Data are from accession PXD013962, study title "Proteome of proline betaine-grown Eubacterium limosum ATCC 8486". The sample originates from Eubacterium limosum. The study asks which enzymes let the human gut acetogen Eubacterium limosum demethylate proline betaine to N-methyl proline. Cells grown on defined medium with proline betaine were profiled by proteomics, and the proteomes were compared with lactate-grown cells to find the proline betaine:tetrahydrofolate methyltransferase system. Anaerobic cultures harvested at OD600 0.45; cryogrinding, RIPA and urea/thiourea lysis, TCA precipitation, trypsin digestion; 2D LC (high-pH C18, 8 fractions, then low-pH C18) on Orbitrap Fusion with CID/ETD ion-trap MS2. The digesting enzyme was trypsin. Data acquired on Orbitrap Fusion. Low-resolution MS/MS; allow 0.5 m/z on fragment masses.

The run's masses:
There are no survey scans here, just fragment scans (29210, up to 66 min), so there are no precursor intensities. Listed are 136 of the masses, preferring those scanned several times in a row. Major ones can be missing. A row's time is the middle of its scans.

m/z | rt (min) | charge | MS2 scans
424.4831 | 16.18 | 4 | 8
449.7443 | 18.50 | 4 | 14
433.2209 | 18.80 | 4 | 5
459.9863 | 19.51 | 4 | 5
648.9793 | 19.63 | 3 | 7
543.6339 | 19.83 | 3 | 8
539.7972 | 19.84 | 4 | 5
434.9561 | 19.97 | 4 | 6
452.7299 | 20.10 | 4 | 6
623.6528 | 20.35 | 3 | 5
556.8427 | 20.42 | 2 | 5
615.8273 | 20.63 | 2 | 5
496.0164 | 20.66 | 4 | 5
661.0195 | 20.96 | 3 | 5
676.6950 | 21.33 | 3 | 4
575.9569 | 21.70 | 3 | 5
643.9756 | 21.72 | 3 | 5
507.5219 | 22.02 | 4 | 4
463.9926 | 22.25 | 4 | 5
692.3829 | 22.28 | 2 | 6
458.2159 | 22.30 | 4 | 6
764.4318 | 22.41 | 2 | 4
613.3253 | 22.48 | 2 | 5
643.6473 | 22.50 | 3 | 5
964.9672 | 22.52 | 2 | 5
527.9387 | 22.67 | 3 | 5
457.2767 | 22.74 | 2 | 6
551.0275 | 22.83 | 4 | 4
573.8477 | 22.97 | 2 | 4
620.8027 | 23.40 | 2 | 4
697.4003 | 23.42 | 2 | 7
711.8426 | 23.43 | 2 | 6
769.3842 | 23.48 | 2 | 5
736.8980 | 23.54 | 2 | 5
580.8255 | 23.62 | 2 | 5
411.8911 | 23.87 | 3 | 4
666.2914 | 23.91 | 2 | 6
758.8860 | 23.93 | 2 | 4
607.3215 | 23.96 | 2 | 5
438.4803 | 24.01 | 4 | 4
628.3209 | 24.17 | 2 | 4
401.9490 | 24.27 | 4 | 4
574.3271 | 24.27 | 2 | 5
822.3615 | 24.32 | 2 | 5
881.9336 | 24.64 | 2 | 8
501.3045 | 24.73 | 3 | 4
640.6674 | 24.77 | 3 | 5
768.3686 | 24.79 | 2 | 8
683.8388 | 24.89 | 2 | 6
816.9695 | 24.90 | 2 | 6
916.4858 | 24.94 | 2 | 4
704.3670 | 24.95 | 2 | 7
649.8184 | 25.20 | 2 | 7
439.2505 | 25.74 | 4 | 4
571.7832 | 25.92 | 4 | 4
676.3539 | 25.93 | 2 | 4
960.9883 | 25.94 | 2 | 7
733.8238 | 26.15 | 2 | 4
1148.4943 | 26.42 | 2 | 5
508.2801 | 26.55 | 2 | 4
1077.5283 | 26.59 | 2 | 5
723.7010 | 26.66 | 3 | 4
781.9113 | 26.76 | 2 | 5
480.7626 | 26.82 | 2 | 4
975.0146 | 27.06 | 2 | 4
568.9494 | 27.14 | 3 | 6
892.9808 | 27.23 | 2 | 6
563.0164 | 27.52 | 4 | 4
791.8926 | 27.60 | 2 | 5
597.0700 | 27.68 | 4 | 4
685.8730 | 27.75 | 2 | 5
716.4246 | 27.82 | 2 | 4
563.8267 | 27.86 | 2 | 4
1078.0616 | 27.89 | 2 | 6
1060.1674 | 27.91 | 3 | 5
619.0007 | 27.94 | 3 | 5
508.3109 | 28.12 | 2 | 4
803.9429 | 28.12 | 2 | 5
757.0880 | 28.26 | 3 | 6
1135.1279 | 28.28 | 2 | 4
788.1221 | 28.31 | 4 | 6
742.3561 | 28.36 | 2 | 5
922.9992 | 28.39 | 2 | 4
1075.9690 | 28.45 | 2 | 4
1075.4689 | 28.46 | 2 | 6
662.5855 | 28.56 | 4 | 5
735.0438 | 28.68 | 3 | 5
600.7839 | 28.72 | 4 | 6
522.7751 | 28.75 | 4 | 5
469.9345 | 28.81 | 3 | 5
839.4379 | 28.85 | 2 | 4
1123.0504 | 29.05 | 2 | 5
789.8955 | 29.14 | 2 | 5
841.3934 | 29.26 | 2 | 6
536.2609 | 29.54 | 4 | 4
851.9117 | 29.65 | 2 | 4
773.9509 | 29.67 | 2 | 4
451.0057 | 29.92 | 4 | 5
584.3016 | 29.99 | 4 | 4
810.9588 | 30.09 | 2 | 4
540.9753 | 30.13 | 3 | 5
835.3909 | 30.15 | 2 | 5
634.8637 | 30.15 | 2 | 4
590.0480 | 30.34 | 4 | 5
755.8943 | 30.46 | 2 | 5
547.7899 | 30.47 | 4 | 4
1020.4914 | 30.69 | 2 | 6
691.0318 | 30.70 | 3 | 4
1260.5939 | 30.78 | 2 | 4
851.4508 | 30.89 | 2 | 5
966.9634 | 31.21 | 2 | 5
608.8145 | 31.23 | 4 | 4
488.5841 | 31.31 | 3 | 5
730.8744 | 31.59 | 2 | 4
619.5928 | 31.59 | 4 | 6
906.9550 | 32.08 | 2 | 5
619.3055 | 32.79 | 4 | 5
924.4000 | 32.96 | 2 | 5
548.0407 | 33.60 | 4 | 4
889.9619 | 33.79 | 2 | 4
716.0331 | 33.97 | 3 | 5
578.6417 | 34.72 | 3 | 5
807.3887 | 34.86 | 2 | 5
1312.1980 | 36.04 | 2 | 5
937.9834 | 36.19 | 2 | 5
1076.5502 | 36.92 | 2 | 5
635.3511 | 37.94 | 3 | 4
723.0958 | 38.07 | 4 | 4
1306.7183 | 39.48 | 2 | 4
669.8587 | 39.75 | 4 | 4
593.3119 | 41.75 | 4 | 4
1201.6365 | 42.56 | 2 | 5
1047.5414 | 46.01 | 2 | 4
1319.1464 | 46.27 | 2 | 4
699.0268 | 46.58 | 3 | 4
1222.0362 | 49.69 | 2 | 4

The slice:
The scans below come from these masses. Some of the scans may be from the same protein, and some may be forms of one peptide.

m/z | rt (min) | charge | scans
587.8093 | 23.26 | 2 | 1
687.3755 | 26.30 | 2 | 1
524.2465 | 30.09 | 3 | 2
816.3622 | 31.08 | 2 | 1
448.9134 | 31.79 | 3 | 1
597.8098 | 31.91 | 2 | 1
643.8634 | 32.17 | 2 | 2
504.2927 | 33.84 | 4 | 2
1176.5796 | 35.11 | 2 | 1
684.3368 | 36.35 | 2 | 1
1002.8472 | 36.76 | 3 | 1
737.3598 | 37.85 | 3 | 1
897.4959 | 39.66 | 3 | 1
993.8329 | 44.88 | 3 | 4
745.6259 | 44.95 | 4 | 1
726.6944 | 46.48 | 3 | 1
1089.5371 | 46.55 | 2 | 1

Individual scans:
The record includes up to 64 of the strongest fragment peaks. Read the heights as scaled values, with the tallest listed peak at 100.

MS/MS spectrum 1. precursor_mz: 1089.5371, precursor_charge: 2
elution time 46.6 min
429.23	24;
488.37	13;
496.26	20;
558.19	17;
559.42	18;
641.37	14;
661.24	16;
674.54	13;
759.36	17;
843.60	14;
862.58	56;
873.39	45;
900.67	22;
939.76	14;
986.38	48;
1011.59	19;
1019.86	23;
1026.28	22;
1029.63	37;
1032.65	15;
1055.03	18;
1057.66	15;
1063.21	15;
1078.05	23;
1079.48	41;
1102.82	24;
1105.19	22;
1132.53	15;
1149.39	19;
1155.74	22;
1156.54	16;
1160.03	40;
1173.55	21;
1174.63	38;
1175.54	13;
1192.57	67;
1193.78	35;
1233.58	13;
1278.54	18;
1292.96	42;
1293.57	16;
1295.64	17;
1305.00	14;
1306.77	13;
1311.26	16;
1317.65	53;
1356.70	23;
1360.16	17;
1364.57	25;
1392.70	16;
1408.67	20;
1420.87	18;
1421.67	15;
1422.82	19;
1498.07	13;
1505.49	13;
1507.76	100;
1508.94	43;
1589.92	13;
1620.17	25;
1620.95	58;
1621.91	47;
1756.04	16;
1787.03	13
Likeliest peptide: PSEDEISDIYELIDAIVEK (high, 99%)
From: Nucleoside triphosphate pyrophosphohydrolase (B2M23_20685, A0AAC9QYY3)
Annotated peaks:
429.23  b4
488.37  y4
558.19  b5
559.42  y5
674.54  y6
873.39  b8
900.67  y8
986.38  b9
1011.59  y9-18
1029.63  y9
1149.39  b10
1192.57  y10
1278.54  b11
1420.87  y12
1507.76  y13
1508.94  y13 iso1
1620.95  y14
1621.91  y14 iso1

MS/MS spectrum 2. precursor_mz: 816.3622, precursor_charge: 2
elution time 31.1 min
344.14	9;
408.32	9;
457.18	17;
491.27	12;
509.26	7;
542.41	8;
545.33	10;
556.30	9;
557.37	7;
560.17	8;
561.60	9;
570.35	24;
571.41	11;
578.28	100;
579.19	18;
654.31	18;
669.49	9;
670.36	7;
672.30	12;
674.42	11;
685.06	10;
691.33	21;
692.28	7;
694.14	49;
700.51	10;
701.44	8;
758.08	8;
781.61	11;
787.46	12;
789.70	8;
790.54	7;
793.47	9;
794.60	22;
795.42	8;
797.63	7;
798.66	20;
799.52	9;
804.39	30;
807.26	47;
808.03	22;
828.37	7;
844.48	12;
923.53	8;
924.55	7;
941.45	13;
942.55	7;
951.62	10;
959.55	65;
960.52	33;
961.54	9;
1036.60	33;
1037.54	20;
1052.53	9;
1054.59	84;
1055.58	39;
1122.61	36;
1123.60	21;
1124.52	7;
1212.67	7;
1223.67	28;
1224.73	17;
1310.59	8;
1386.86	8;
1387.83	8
Likeliest peptide: GTYSGNTFLISADDGN (high, 99%)
From: Nucleoside triphosphate pyrophosphohydrolase (B2M23_20685, A0AAC9QYY3)
Annotated peaks:
491.27  y5
560.17  y6-18
578.28  y6
579.19  y6 iso1
691.33  y7
692.28  y7 iso1
804.39  y8
807.26  precursor-18^2+
828.37  b8
923.53  b9-18
941.45  b9
942.55  b9 iso1
951.62  y9
1036.60  b10-18
1052.53  y10
1054.59  b10
1055.58  b10 iso1
1212.67  b12
1223.67  y12
1224.73  y12 iso1

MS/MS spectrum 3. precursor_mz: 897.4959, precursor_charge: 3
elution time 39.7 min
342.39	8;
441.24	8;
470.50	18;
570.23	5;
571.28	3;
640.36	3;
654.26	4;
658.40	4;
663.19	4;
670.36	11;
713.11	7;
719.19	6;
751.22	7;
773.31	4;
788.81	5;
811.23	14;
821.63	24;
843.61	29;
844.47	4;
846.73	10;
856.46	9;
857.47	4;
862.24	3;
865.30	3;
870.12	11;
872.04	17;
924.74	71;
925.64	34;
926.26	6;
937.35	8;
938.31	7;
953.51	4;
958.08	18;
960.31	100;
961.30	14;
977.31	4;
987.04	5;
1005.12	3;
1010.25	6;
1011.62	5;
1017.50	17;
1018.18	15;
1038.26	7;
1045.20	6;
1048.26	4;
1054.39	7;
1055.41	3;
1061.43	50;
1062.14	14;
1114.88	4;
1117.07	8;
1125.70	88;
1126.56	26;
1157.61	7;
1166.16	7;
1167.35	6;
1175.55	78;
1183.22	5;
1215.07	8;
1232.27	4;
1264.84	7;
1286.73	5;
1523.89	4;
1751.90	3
Likeliest peptide: DLLVESDAPLDVQAWVLRPDVVIK (low, 45%); or DLLVESDAPLDVQAWVLRPDVVLK (low, 45%)
Leucine and isoleucine cannot be told apart here.
From: Methanol--corrinoid methyltransferase (B2M23_16850, A0AAC9QWL9)
Annotated peaks for the leading candidate:
342.39  b3 or y3-17
441.24  b4
470.50  y8^2+
570.23  b5
670.36  y6
821.63  y22^3+
843.61  b8
844.47  b8 iso1
924.74  y16^2+
960.31  y17^2+
1017.50  y18^2+
1061.43  y19^2+
1125.70  y20^2+
1175.55  y21^2+
1751.90  b16

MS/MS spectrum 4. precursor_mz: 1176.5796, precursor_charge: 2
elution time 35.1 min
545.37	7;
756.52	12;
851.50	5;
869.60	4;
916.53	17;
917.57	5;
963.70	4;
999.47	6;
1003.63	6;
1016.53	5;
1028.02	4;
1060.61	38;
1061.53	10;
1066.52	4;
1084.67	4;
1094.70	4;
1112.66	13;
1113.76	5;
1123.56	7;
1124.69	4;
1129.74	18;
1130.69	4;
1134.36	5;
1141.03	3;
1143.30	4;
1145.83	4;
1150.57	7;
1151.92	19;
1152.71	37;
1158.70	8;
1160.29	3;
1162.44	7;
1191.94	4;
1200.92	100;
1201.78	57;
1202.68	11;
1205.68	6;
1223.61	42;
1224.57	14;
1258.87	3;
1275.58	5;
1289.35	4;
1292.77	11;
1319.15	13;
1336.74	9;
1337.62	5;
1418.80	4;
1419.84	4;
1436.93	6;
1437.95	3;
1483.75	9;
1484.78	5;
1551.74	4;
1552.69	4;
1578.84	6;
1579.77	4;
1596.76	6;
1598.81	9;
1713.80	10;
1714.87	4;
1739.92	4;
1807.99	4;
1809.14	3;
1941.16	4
Likeliest peptide: LAINNLDDFIYGSC(+57.02)PNPVTTK (high, 99%)
From: Methanol--corrinoid methyltransferase (B2M23_16850, A0AAC9QWL9)
Annotated peaks:
545.37  y5
756.52  y7
851.50  b8-18
869.60  b8
916.53  y8
917.57  y8 iso1
999.47  b9-17
1003.63  y9
1016.53  b9
1028.02  y18^2+
1060.61  y10
1061.53  y10 iso1
1084.67  y19^2+
1112.66  b10-17
1113.76  b10-17 iso1
1129.74  b10
1130.69  b10 iso1
1205.68  y11-18
1223.61  y11
1224.57  y11 iso1
1292.77  b11
1336.74  y12
1337.62  y12 iso1
1418.80  b13-18
1419.84  b13-17
1436.93  b13
1437.95  b13 iso1
1483.75  y13
1484.78  y13 iso1
1578.84  b14-18
1596.76  b14
1598.81  y14
1713.80  y15
1714.87  y15 iso1
1807.99  b16
1809.14  b16 iso1

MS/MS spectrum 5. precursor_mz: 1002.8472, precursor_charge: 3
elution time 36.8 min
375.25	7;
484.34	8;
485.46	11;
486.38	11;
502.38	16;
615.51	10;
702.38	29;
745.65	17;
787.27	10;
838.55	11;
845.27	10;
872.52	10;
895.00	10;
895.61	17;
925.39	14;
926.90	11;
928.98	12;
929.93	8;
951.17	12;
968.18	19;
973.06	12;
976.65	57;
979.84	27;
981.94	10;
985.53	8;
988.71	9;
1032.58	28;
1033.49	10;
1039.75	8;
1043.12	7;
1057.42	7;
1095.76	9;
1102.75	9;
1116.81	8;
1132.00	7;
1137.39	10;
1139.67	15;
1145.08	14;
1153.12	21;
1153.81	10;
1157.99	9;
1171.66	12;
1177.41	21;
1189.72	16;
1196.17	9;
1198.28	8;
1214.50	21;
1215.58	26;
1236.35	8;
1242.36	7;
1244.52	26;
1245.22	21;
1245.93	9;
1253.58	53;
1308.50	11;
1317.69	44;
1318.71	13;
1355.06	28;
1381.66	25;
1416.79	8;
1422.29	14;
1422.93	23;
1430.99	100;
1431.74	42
Likeliest peptide: SAAGAHLSPIGNIAAAVADTWSNESIQQVK (low, 55%); or TAAGAHLSPVGNIAAAVADTWSNESIQQVK (very low, 35%)
Another sequence also explains some of the peaks.
Annotated peaks for the leading candidate:
484.34  y4-18
502.38  y4
615.51  y5
702.38  y6
787.27  b18^2+
838.55  y15^2+
895.00  b20^2+
1032.58  y9
1033.49  y9 iso1
1153.12  b24^2+
1171.66  b13-18
1189.72  b13
1253.58  b26^2+
1381.66  b28^2+
1430.99  b29^2+

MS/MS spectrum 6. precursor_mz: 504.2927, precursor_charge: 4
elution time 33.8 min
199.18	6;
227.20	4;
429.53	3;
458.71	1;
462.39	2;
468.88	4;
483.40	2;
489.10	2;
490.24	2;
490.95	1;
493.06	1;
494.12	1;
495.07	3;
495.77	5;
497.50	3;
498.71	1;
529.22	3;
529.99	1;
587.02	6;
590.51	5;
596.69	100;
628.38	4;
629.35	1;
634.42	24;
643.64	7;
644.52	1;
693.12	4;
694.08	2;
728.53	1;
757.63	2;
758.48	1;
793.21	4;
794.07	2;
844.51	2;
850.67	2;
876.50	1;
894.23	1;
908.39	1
Likeliest peptide: ILSDAEVLDALKDKLIEK selected as M+1 (high, 99%)
From: Nucleoside triphosphate pyrophosphohydrolase (B2M23_20685, A0AAC9QYY3)
Annotated peaks:
199.18  a2
227.20  b2
462.39  y12^3+
587.02  y10^2+
596.69  y16^3+
634.42  y17^3+ or y11-18^2+
643.64  y11^2+
693.12  y12^2+
793.21  y14^2+

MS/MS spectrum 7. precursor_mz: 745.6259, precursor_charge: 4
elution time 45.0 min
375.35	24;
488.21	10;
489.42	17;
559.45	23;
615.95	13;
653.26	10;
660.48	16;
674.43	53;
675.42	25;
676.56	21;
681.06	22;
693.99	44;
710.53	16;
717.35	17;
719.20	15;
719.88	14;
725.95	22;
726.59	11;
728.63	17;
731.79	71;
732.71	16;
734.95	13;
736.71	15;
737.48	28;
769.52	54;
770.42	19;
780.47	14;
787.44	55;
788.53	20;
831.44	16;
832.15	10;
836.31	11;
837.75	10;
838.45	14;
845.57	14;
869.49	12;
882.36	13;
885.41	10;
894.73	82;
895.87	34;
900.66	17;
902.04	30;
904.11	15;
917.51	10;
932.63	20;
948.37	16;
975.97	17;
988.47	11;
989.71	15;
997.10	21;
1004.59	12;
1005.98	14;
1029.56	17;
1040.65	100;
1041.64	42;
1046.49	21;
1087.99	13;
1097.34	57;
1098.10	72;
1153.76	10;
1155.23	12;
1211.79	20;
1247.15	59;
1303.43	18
Compared with scan 1, this peptide measures about 801.41 Da heavier. Shared peaks include that scan's y4, y5, y6, y8 and y9.
Likeliest peptide: ANIFAERPSEDEISDIYELIDAIVEK (high, 99%)
From: Nucleoside triphosphate pyrophosphohydrolase (B2M23_20685, A0AAC9QYY3)
Annotated peaks:
375.35  y3
488.21  y4
559.45  y5
615.95  b11^2+
674.43  y6
675.42  y6 iso1
780.47  b14^2+
787.44  y7
788.53  y7 iso1
894.73  b16^2+ or y23^3+
900.66  y8
975.97  b17^2+
1029.56  y9
1040.65  b18^2+
1097.34  b19^2+
1153.76  b20^2+
1303.43  b23^2+

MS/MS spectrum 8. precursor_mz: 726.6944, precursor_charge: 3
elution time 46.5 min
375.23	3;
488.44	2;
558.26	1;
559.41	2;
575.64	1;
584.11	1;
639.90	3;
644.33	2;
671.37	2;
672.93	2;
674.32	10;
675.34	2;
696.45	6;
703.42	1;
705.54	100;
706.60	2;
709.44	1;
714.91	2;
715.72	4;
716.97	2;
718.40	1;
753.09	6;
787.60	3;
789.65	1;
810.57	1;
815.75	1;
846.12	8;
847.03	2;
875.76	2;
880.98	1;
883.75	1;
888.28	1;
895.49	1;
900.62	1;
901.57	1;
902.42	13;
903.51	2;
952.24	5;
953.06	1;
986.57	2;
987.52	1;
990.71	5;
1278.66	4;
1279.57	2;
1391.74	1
Same neutral mass as scan 1, at another charge and at about the same time. Recurring here: scan 1's b5, b9, b11, y4, y5 and y6.
Likeliest peptide: PSEDEISDIYELIDAIVEK (fairly high, 90%)
From: Nucleoside triphosphate pyrophosphohydrolase (B2M23_20685, A0AAC9QYY3)
Annotated peaks:
375.23  y3
488.44  y4
558.26  b5
559.41  y5
639.90  b11^2+
671.37  b6
674.32  y6
675.34  y6 iso1
696.45  b12^2+
753.09  b13^2+
787.60  y7
846.12  b15^2+
875.76  y15^2+
902.42  b16^2+
952.24  b17^2+
986.57  b9
987.52  b9 iso1
1278.66  b11
1279.57  b11 iso1
1391.74  b12

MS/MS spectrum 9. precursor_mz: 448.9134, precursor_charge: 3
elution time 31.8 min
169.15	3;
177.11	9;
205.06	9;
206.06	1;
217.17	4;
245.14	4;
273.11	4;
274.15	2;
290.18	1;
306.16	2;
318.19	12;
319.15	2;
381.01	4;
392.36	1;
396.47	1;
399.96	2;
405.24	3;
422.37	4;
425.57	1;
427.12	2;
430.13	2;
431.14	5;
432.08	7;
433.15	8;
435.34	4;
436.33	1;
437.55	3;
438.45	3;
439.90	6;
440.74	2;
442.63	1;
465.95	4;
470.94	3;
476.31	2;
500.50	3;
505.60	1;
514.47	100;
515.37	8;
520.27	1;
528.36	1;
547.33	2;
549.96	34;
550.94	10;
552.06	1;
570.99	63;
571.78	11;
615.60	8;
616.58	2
Likeliest peptide: GFIPHVFAAVMR (high, 99%)
From: Methanol--corrinoid methyltransferase (B2M23_16850, A0AAC9QWL9)
Annotated peaks:
177.11  a2
205.06  b2
318.19  b3
399.96  b7^2+
405.24  y3
435.34  b8^2+
465.95  y8^2+
470.94  b9^2+
476.31  y4
514.47  y9^2+
547.33  y5
570.99  y10^2+

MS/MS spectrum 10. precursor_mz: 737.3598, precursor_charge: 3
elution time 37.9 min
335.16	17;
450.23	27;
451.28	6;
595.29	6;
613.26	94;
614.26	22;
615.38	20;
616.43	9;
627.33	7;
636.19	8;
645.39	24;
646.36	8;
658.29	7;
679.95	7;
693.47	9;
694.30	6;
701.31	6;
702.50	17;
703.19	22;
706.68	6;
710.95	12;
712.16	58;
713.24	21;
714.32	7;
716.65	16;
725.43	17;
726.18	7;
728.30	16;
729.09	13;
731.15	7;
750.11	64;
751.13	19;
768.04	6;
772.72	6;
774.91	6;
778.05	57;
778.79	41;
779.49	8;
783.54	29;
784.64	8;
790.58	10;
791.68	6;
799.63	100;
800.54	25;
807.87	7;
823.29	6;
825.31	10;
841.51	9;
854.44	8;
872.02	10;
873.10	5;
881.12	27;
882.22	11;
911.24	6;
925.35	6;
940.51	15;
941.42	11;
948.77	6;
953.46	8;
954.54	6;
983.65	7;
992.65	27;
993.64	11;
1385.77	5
Likeliest peptide: LLSEMAPVVGMEQLVYDC(+57.02)R (high, 99%)
From: Methanol--corrinoid methyltransferase (B2M23_16850, A0AAC9QWL9)
Annotated peaks:
335.16  y2
450.23  y3
451.28  y3 iso1
595.29  y4-18
613.26  y4
614.26  y4 iso1
636.19  y10^2+
645.39  b6
646.36  b6 iso1
693.47  b13^2+
712.16  y5
713.24  y5 iso1
750.11  b14^2+
783.54  y13^2+
790.58  b15-18^2+
799.63  b15^2+
825.31  y6
841.51  b8
872.02  b16-18^2+
881.12  b16^2+
940.51  b9
941.42  b9 iso1
953.46  y7
954.54  y7 iso1
983.65  y17-18^2+
992.65  y17^2+
1385.77  b13

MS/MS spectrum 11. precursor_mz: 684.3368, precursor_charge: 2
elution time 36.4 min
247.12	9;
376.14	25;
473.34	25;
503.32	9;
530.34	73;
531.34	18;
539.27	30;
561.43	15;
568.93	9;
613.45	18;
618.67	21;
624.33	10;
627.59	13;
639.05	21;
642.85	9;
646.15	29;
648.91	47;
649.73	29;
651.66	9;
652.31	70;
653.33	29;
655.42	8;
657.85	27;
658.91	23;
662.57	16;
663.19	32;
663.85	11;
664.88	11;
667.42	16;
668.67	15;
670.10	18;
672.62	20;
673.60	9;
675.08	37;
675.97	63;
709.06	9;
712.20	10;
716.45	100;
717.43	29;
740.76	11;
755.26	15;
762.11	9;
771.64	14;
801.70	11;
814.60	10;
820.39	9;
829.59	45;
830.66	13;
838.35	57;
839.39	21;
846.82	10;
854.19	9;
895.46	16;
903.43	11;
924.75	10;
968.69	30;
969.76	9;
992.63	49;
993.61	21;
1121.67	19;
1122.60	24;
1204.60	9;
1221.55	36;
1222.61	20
Likeliest peptide: DMEYLWGNLVK (high, 99%)
From: Methanol--corrinoid methyltransferase (B2M23_16850, A0AAC9QWL9)
Annotated peaks:
247.12  b2
376.14  b3
473.34  y4
530.34  y5
531.34  y5 iso1
539.27  b4
561.43  y9^2+
624.33  a5
652.31  b5
653.33  b5 iso1
675.08  precursor-18^2+
716.45  y6
717.43  y6 iso1
820.39  b6-18
829.59  y7
830.66  y7 iso1
838.35  b6
839.39  b6 iso1
895.46  b7
992.63  y8
993.61  y8 iso1
1121.67  y9
1122.60  b9
1204.60  b10-17
1221.55  b10
1222.61  b10 iso1

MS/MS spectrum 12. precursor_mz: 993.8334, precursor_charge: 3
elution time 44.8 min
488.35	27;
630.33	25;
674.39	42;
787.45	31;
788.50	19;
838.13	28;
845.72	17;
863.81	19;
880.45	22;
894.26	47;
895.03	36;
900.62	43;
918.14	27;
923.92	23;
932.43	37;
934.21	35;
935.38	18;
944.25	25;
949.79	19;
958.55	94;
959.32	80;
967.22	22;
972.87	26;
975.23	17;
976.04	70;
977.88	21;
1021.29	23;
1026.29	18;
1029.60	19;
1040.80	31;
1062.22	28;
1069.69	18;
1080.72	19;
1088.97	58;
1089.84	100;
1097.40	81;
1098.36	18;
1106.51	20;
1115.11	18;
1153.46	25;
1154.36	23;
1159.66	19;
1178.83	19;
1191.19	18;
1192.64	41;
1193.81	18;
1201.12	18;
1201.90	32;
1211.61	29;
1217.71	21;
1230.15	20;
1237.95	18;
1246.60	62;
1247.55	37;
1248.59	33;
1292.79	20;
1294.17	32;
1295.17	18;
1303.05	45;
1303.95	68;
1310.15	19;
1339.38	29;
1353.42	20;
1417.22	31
Same neutral mass as scan 7, in a different charge state and at about the same time. Recurring here: scan 7's b19^2+, b20^2+, b23^2+, y4, y6, y7, y8 and y9.
Likeliest peptide: ANIFAERPSEDEISDIYELIDAIVEK (fairly high, 90%)
From: Nucleoside triphosphate pyrophosphohydrolase (B2M23_20685, A0AAC9QYY3)
Annotated peaks:
488.35  y4
674.39  y6
787.45  y7
788.50  y7 iso1
838.13  b15^2+
845.72  y22^3+
894.26  b16^2+
900.62  y8
932.43  y24^3+
976.04  b17^2+
1029.60  y9
1040.80  b18^2+ or y18^2+
1080.72  y19-18^2+
1089.84  y19^2+
1097.40  b19^2+
1153.46  b20^2+
1192.64  y10
1193.81  y10 iso1
1246.60  b22^2+
1303.05  b23^2+
1417.22  b25^2+

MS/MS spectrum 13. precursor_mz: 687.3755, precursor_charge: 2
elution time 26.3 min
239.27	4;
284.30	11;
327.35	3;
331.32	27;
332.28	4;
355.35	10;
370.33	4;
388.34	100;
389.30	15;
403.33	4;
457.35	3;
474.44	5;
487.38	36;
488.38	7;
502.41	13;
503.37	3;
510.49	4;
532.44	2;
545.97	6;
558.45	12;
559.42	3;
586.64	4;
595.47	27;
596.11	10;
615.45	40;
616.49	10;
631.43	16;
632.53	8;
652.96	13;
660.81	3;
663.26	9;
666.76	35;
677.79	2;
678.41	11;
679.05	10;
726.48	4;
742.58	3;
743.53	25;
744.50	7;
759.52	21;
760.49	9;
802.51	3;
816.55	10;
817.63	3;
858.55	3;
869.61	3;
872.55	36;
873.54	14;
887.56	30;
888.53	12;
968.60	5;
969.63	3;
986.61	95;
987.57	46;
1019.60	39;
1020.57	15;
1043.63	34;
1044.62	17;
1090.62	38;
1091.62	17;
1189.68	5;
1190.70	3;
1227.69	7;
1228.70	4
Likeliest peptide: ALVAFEQGAVGPSK (high, 99%)
From: Methanol--corrinoid methyltransferase (B2M23_16850, A0AAC9QWL9)
Annotated peaks:
284.30  b3
327.35  a4
331.32  y3
355.35  b4
370.33  y4-18
388.34  y4
389.30  y4 iso1
474.44  a5
487.38  y5
488.38  y5 iso1
502.41  b5
503.37  b5 iso1
510.49  y10^2+
545.97  y11^2+
558.45  y6
559.42  y6 iso1
595.47  y12^2+
615.45  y7
616.49  y7 iso1
631.43  b6
632.53  b6 iso1
678.41  precursor-18^2+
726.48  y8-17
742.58  b7-17
743.53  y8
744.50  y8 iso1
759.52  b7
760.49  b7 iso1
816.55  b8
817.63  b8 iso1
869.61  b9-18
872.55  y9
873.54  y9 iso1
887.56  b9
888.53  b9 iso1
968.60  b10-18
986.61  b10
987.57  b10 iso1
1019.60  y10
1020.57  y10 iso1
1043.63  b11
1044.62  b11 iso1
1090.62  y11
1091.62  y11 iso1
1189.68  y12
1190.70  y12 iso1
1227.69  b13
1228.70  b13 iso1

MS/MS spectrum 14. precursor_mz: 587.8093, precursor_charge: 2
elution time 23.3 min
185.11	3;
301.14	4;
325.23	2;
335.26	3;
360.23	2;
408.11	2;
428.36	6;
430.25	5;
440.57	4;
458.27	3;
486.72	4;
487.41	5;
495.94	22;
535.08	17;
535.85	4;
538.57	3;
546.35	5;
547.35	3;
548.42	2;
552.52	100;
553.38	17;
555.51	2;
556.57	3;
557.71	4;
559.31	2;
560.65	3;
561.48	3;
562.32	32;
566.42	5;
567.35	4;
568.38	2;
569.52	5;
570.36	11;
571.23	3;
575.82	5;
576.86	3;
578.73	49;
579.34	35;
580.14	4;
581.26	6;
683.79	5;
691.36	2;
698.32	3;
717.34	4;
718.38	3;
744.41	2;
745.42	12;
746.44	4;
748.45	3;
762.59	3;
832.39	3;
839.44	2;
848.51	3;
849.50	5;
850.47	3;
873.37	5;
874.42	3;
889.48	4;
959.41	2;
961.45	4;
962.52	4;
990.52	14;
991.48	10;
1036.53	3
Likeliest peptide: AITGSPIAMEGK (high, 99%)
From: Methanol--corrinoid methyltransferase (B2M23_16850, A0AAC9QWL9)
Annotated peaks:
185.11  b2
325.23  b4-18
430.25  b5
495.94  y10^2+
535.08  y5
552.52  y11^2+
578.73  precursor-18^2+
745.42  y7
746.44  y7 iso1
832.39  y8
889.48  y9
990.52  y10
991.48  y10 iso1

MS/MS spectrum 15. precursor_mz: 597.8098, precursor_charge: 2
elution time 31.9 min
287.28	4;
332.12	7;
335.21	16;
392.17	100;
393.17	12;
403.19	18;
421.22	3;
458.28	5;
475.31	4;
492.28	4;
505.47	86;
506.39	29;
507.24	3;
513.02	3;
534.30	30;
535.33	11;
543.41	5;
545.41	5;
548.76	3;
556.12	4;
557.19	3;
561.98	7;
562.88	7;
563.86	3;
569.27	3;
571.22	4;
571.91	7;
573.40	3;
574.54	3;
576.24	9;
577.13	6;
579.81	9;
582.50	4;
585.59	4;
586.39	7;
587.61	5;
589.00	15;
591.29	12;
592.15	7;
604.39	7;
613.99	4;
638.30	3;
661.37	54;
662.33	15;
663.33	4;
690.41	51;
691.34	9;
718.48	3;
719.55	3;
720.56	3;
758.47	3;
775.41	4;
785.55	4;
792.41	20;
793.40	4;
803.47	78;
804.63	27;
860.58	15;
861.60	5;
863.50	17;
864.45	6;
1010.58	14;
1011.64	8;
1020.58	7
Likeliest peptide: AIFAMGVLGC(+57.02)R (high, 99%)
From: Methanol--corrinoid methyltransferase (B2M23_16850, A0AAC9QWL9)
Annotated peaks:
332.12  b3
335.21  y2
392.17  y3
393.17  y3 iso1
403.19  b4
505.47  y4
506.39  y4 iso1
534.30  b5
535.33  b5 iso1
573.40  b6-18
589.00  precursor-18^2+
591.29  b6
604.39  y5
661.37  y6
662.33  y6 iso1
690.41  b7
691.34  b7 iso1
785.55  b8-18
792.41  y7
793.40  y7 iso1
803.47  b8
804.63  b8 iso1
860.58  b9
861.60  b9 iso1
863.50  y8
864.45  y8 iso1
1010.58  y9
1011.64  y9 iso1
1020.58  b10

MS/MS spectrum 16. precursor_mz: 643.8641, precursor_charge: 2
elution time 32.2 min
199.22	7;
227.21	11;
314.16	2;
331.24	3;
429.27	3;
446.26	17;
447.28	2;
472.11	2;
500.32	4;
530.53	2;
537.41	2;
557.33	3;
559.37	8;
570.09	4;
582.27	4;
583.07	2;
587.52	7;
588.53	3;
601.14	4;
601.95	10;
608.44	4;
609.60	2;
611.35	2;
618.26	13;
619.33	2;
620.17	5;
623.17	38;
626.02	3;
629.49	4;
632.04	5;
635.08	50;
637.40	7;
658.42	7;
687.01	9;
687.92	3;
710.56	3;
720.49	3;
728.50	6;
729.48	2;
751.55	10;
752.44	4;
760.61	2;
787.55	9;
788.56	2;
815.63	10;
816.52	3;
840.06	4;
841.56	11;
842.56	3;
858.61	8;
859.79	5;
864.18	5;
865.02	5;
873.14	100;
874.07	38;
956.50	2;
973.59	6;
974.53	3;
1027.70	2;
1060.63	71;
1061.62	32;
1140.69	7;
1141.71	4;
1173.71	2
Likeliest peptide: ILSDAEVLDALK (high, 99%)
From: Nucleoside triphosphate pyrophosphohydrolase (B2M23_20685, A0AAC9QYY3)
Annotated peaks:
199.22  a2
227.21  b2
331.24  y3
446.26  y4
447.28  y4 iso1
500.32  b5
559.37  y5
587.52  y11^2+
611.35  b6-18
629.49  b6
635.08  precursor-18^2+
658.42  y6
710.56  b7-18
728.50  b7
729.48  b7 iso1
787.55  y7
788.56  y7 iso1
841.56  b8
842.56  b8 iso1
858.61  y8
859.79  y8 iso1
973.59  y9
974.53  y9 iso1
1027.70  b10
1060.63  y10
1061.62  y10 iso1
1140.69  b11
1141.71  b11 iso1
1173.71  y11

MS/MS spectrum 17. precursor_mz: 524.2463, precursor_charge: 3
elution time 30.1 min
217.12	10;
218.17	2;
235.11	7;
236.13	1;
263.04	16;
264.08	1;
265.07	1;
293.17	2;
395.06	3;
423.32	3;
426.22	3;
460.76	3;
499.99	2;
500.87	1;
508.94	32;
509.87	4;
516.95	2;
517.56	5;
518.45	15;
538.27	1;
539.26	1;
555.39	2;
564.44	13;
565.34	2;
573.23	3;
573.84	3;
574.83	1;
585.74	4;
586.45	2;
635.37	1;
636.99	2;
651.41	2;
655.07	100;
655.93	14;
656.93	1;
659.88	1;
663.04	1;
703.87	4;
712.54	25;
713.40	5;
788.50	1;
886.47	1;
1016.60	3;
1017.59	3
Likeliest peptide: FDYEPMHIDYLK (high, 99%)
From: Nucleoside triphosphate pyrophosphohydrolase (B2M23_20685, A0AAC9QYY3)
Annotated peaks:
235.11  a2
263.04  b2
395.06  y6^2+
423.32  y3
426.22  b3
508.94  y8^2+
517.56  b8^2+
518.45  precursor-18^3+
555.39  b4
564.44  y9-18^2+
573.23  y9^2+
655.07  y10^2+
712.54  y11^2+
788.50  y6
1016.60  y8
1017.59  y8 iso1

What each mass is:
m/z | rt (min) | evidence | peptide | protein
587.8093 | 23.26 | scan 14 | AITGSPIAMEGK | Methanol--corrinoid methyltransferase (A0AAC9QWL9)
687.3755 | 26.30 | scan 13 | ALVAFEQGAVGPSK | Methanol--corrinoid methyltransferase (A0AAC9QWL9)
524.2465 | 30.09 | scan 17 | FDYEPMHIDYLK | Nucleoside triphosphate pyrophosphohydrolase (A0AAC9QYY3)
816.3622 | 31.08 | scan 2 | GTYSGNTFLISADDGN | Nucleoside triphosphate pyrophosphohydrolase (A0AAC9QYY3)
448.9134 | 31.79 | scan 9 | GFIPHVFAAVMR | Methanol--corrinoid methyltransferase (A0AAC9QWL9)
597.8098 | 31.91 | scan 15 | AIFAMGVLGC(+57.02)R | Methanol--corrinoid methyltransferase (A0AAC9QWL9)
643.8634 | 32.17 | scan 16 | ILSDAEVLDALK | Nucleoside triphosphate pyrophosphohydrolase (A0AAC9QYY3)
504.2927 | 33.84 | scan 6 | ILSDAEVLDALKDKLIEK selected as M+1 | Nucleoside triphosphate pyrophosphohydrolase (A0AAC9QYY3)
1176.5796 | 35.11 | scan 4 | LAINNLDDFIYGSC(+57.02)PNPVTTK | Methanol--corrinoid methyltransferase (A0AAC9QWL9)
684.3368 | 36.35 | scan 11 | DMEYLWGNLVK | Methanol--corrinoid methyltransferase (A0AAC9QWL9)
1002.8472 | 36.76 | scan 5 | SAAGAHLSPIGNIAAAVADTWSNESIQQVK (uncertain) | -
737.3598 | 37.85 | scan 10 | LLSEMAPVVGMEQLVYDC(+57.02)R | Methanol--corrinoid methyltransferase (A0AAC9QWL9)
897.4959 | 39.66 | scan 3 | DLLVESDAPLDVQAWVLRPDVVIK (I or L uncertain) | Methanol--corrinoid methyltransferase (A0AAC9QWL9)
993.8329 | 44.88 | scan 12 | ANIFAERPSEDEISDIYELIDAIVEK | Nucleoside triphosphate pyrophosphohydrolase (A0AAC9QYY3)
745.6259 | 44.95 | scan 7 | ANIFAERPSEDEISDIYELIDAIVEK | Nucleoside triphosphate pyrophosphohydrolase (A0AAC9QYY3)
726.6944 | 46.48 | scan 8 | PSEDEISDIYELIDAIVEK | Nucleoside triphosphate pyrophosphohydrolase (A0AAC9QYY3)
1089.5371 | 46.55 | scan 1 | PSEDEISDIYELIDAIVEK | Nucleoside triphosphate pyrophosphohydrolase (A0AAC9QYY3)

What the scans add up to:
- Scans 1, 2, 6, 7, 8, 12, 16 and 17: 6 peptides of Nucleoside triphosphate pyrophosphohydrolase (B2M23_20685, A0AAC9QYY3). These scans cover residues 28-83 and 91-106 of its 106 residues.
- Scans 3, 4, 9, 10, 11, 13, 14 and 15: 8 peptides of Methanol--corrinoid methyltransferase (B2M23_16850, A0AAC9QWL9). These scans cover residues 8-28, 186-207, 235-246, 253-266, 277-288, 319-337 and 353-376 of its 460 residues.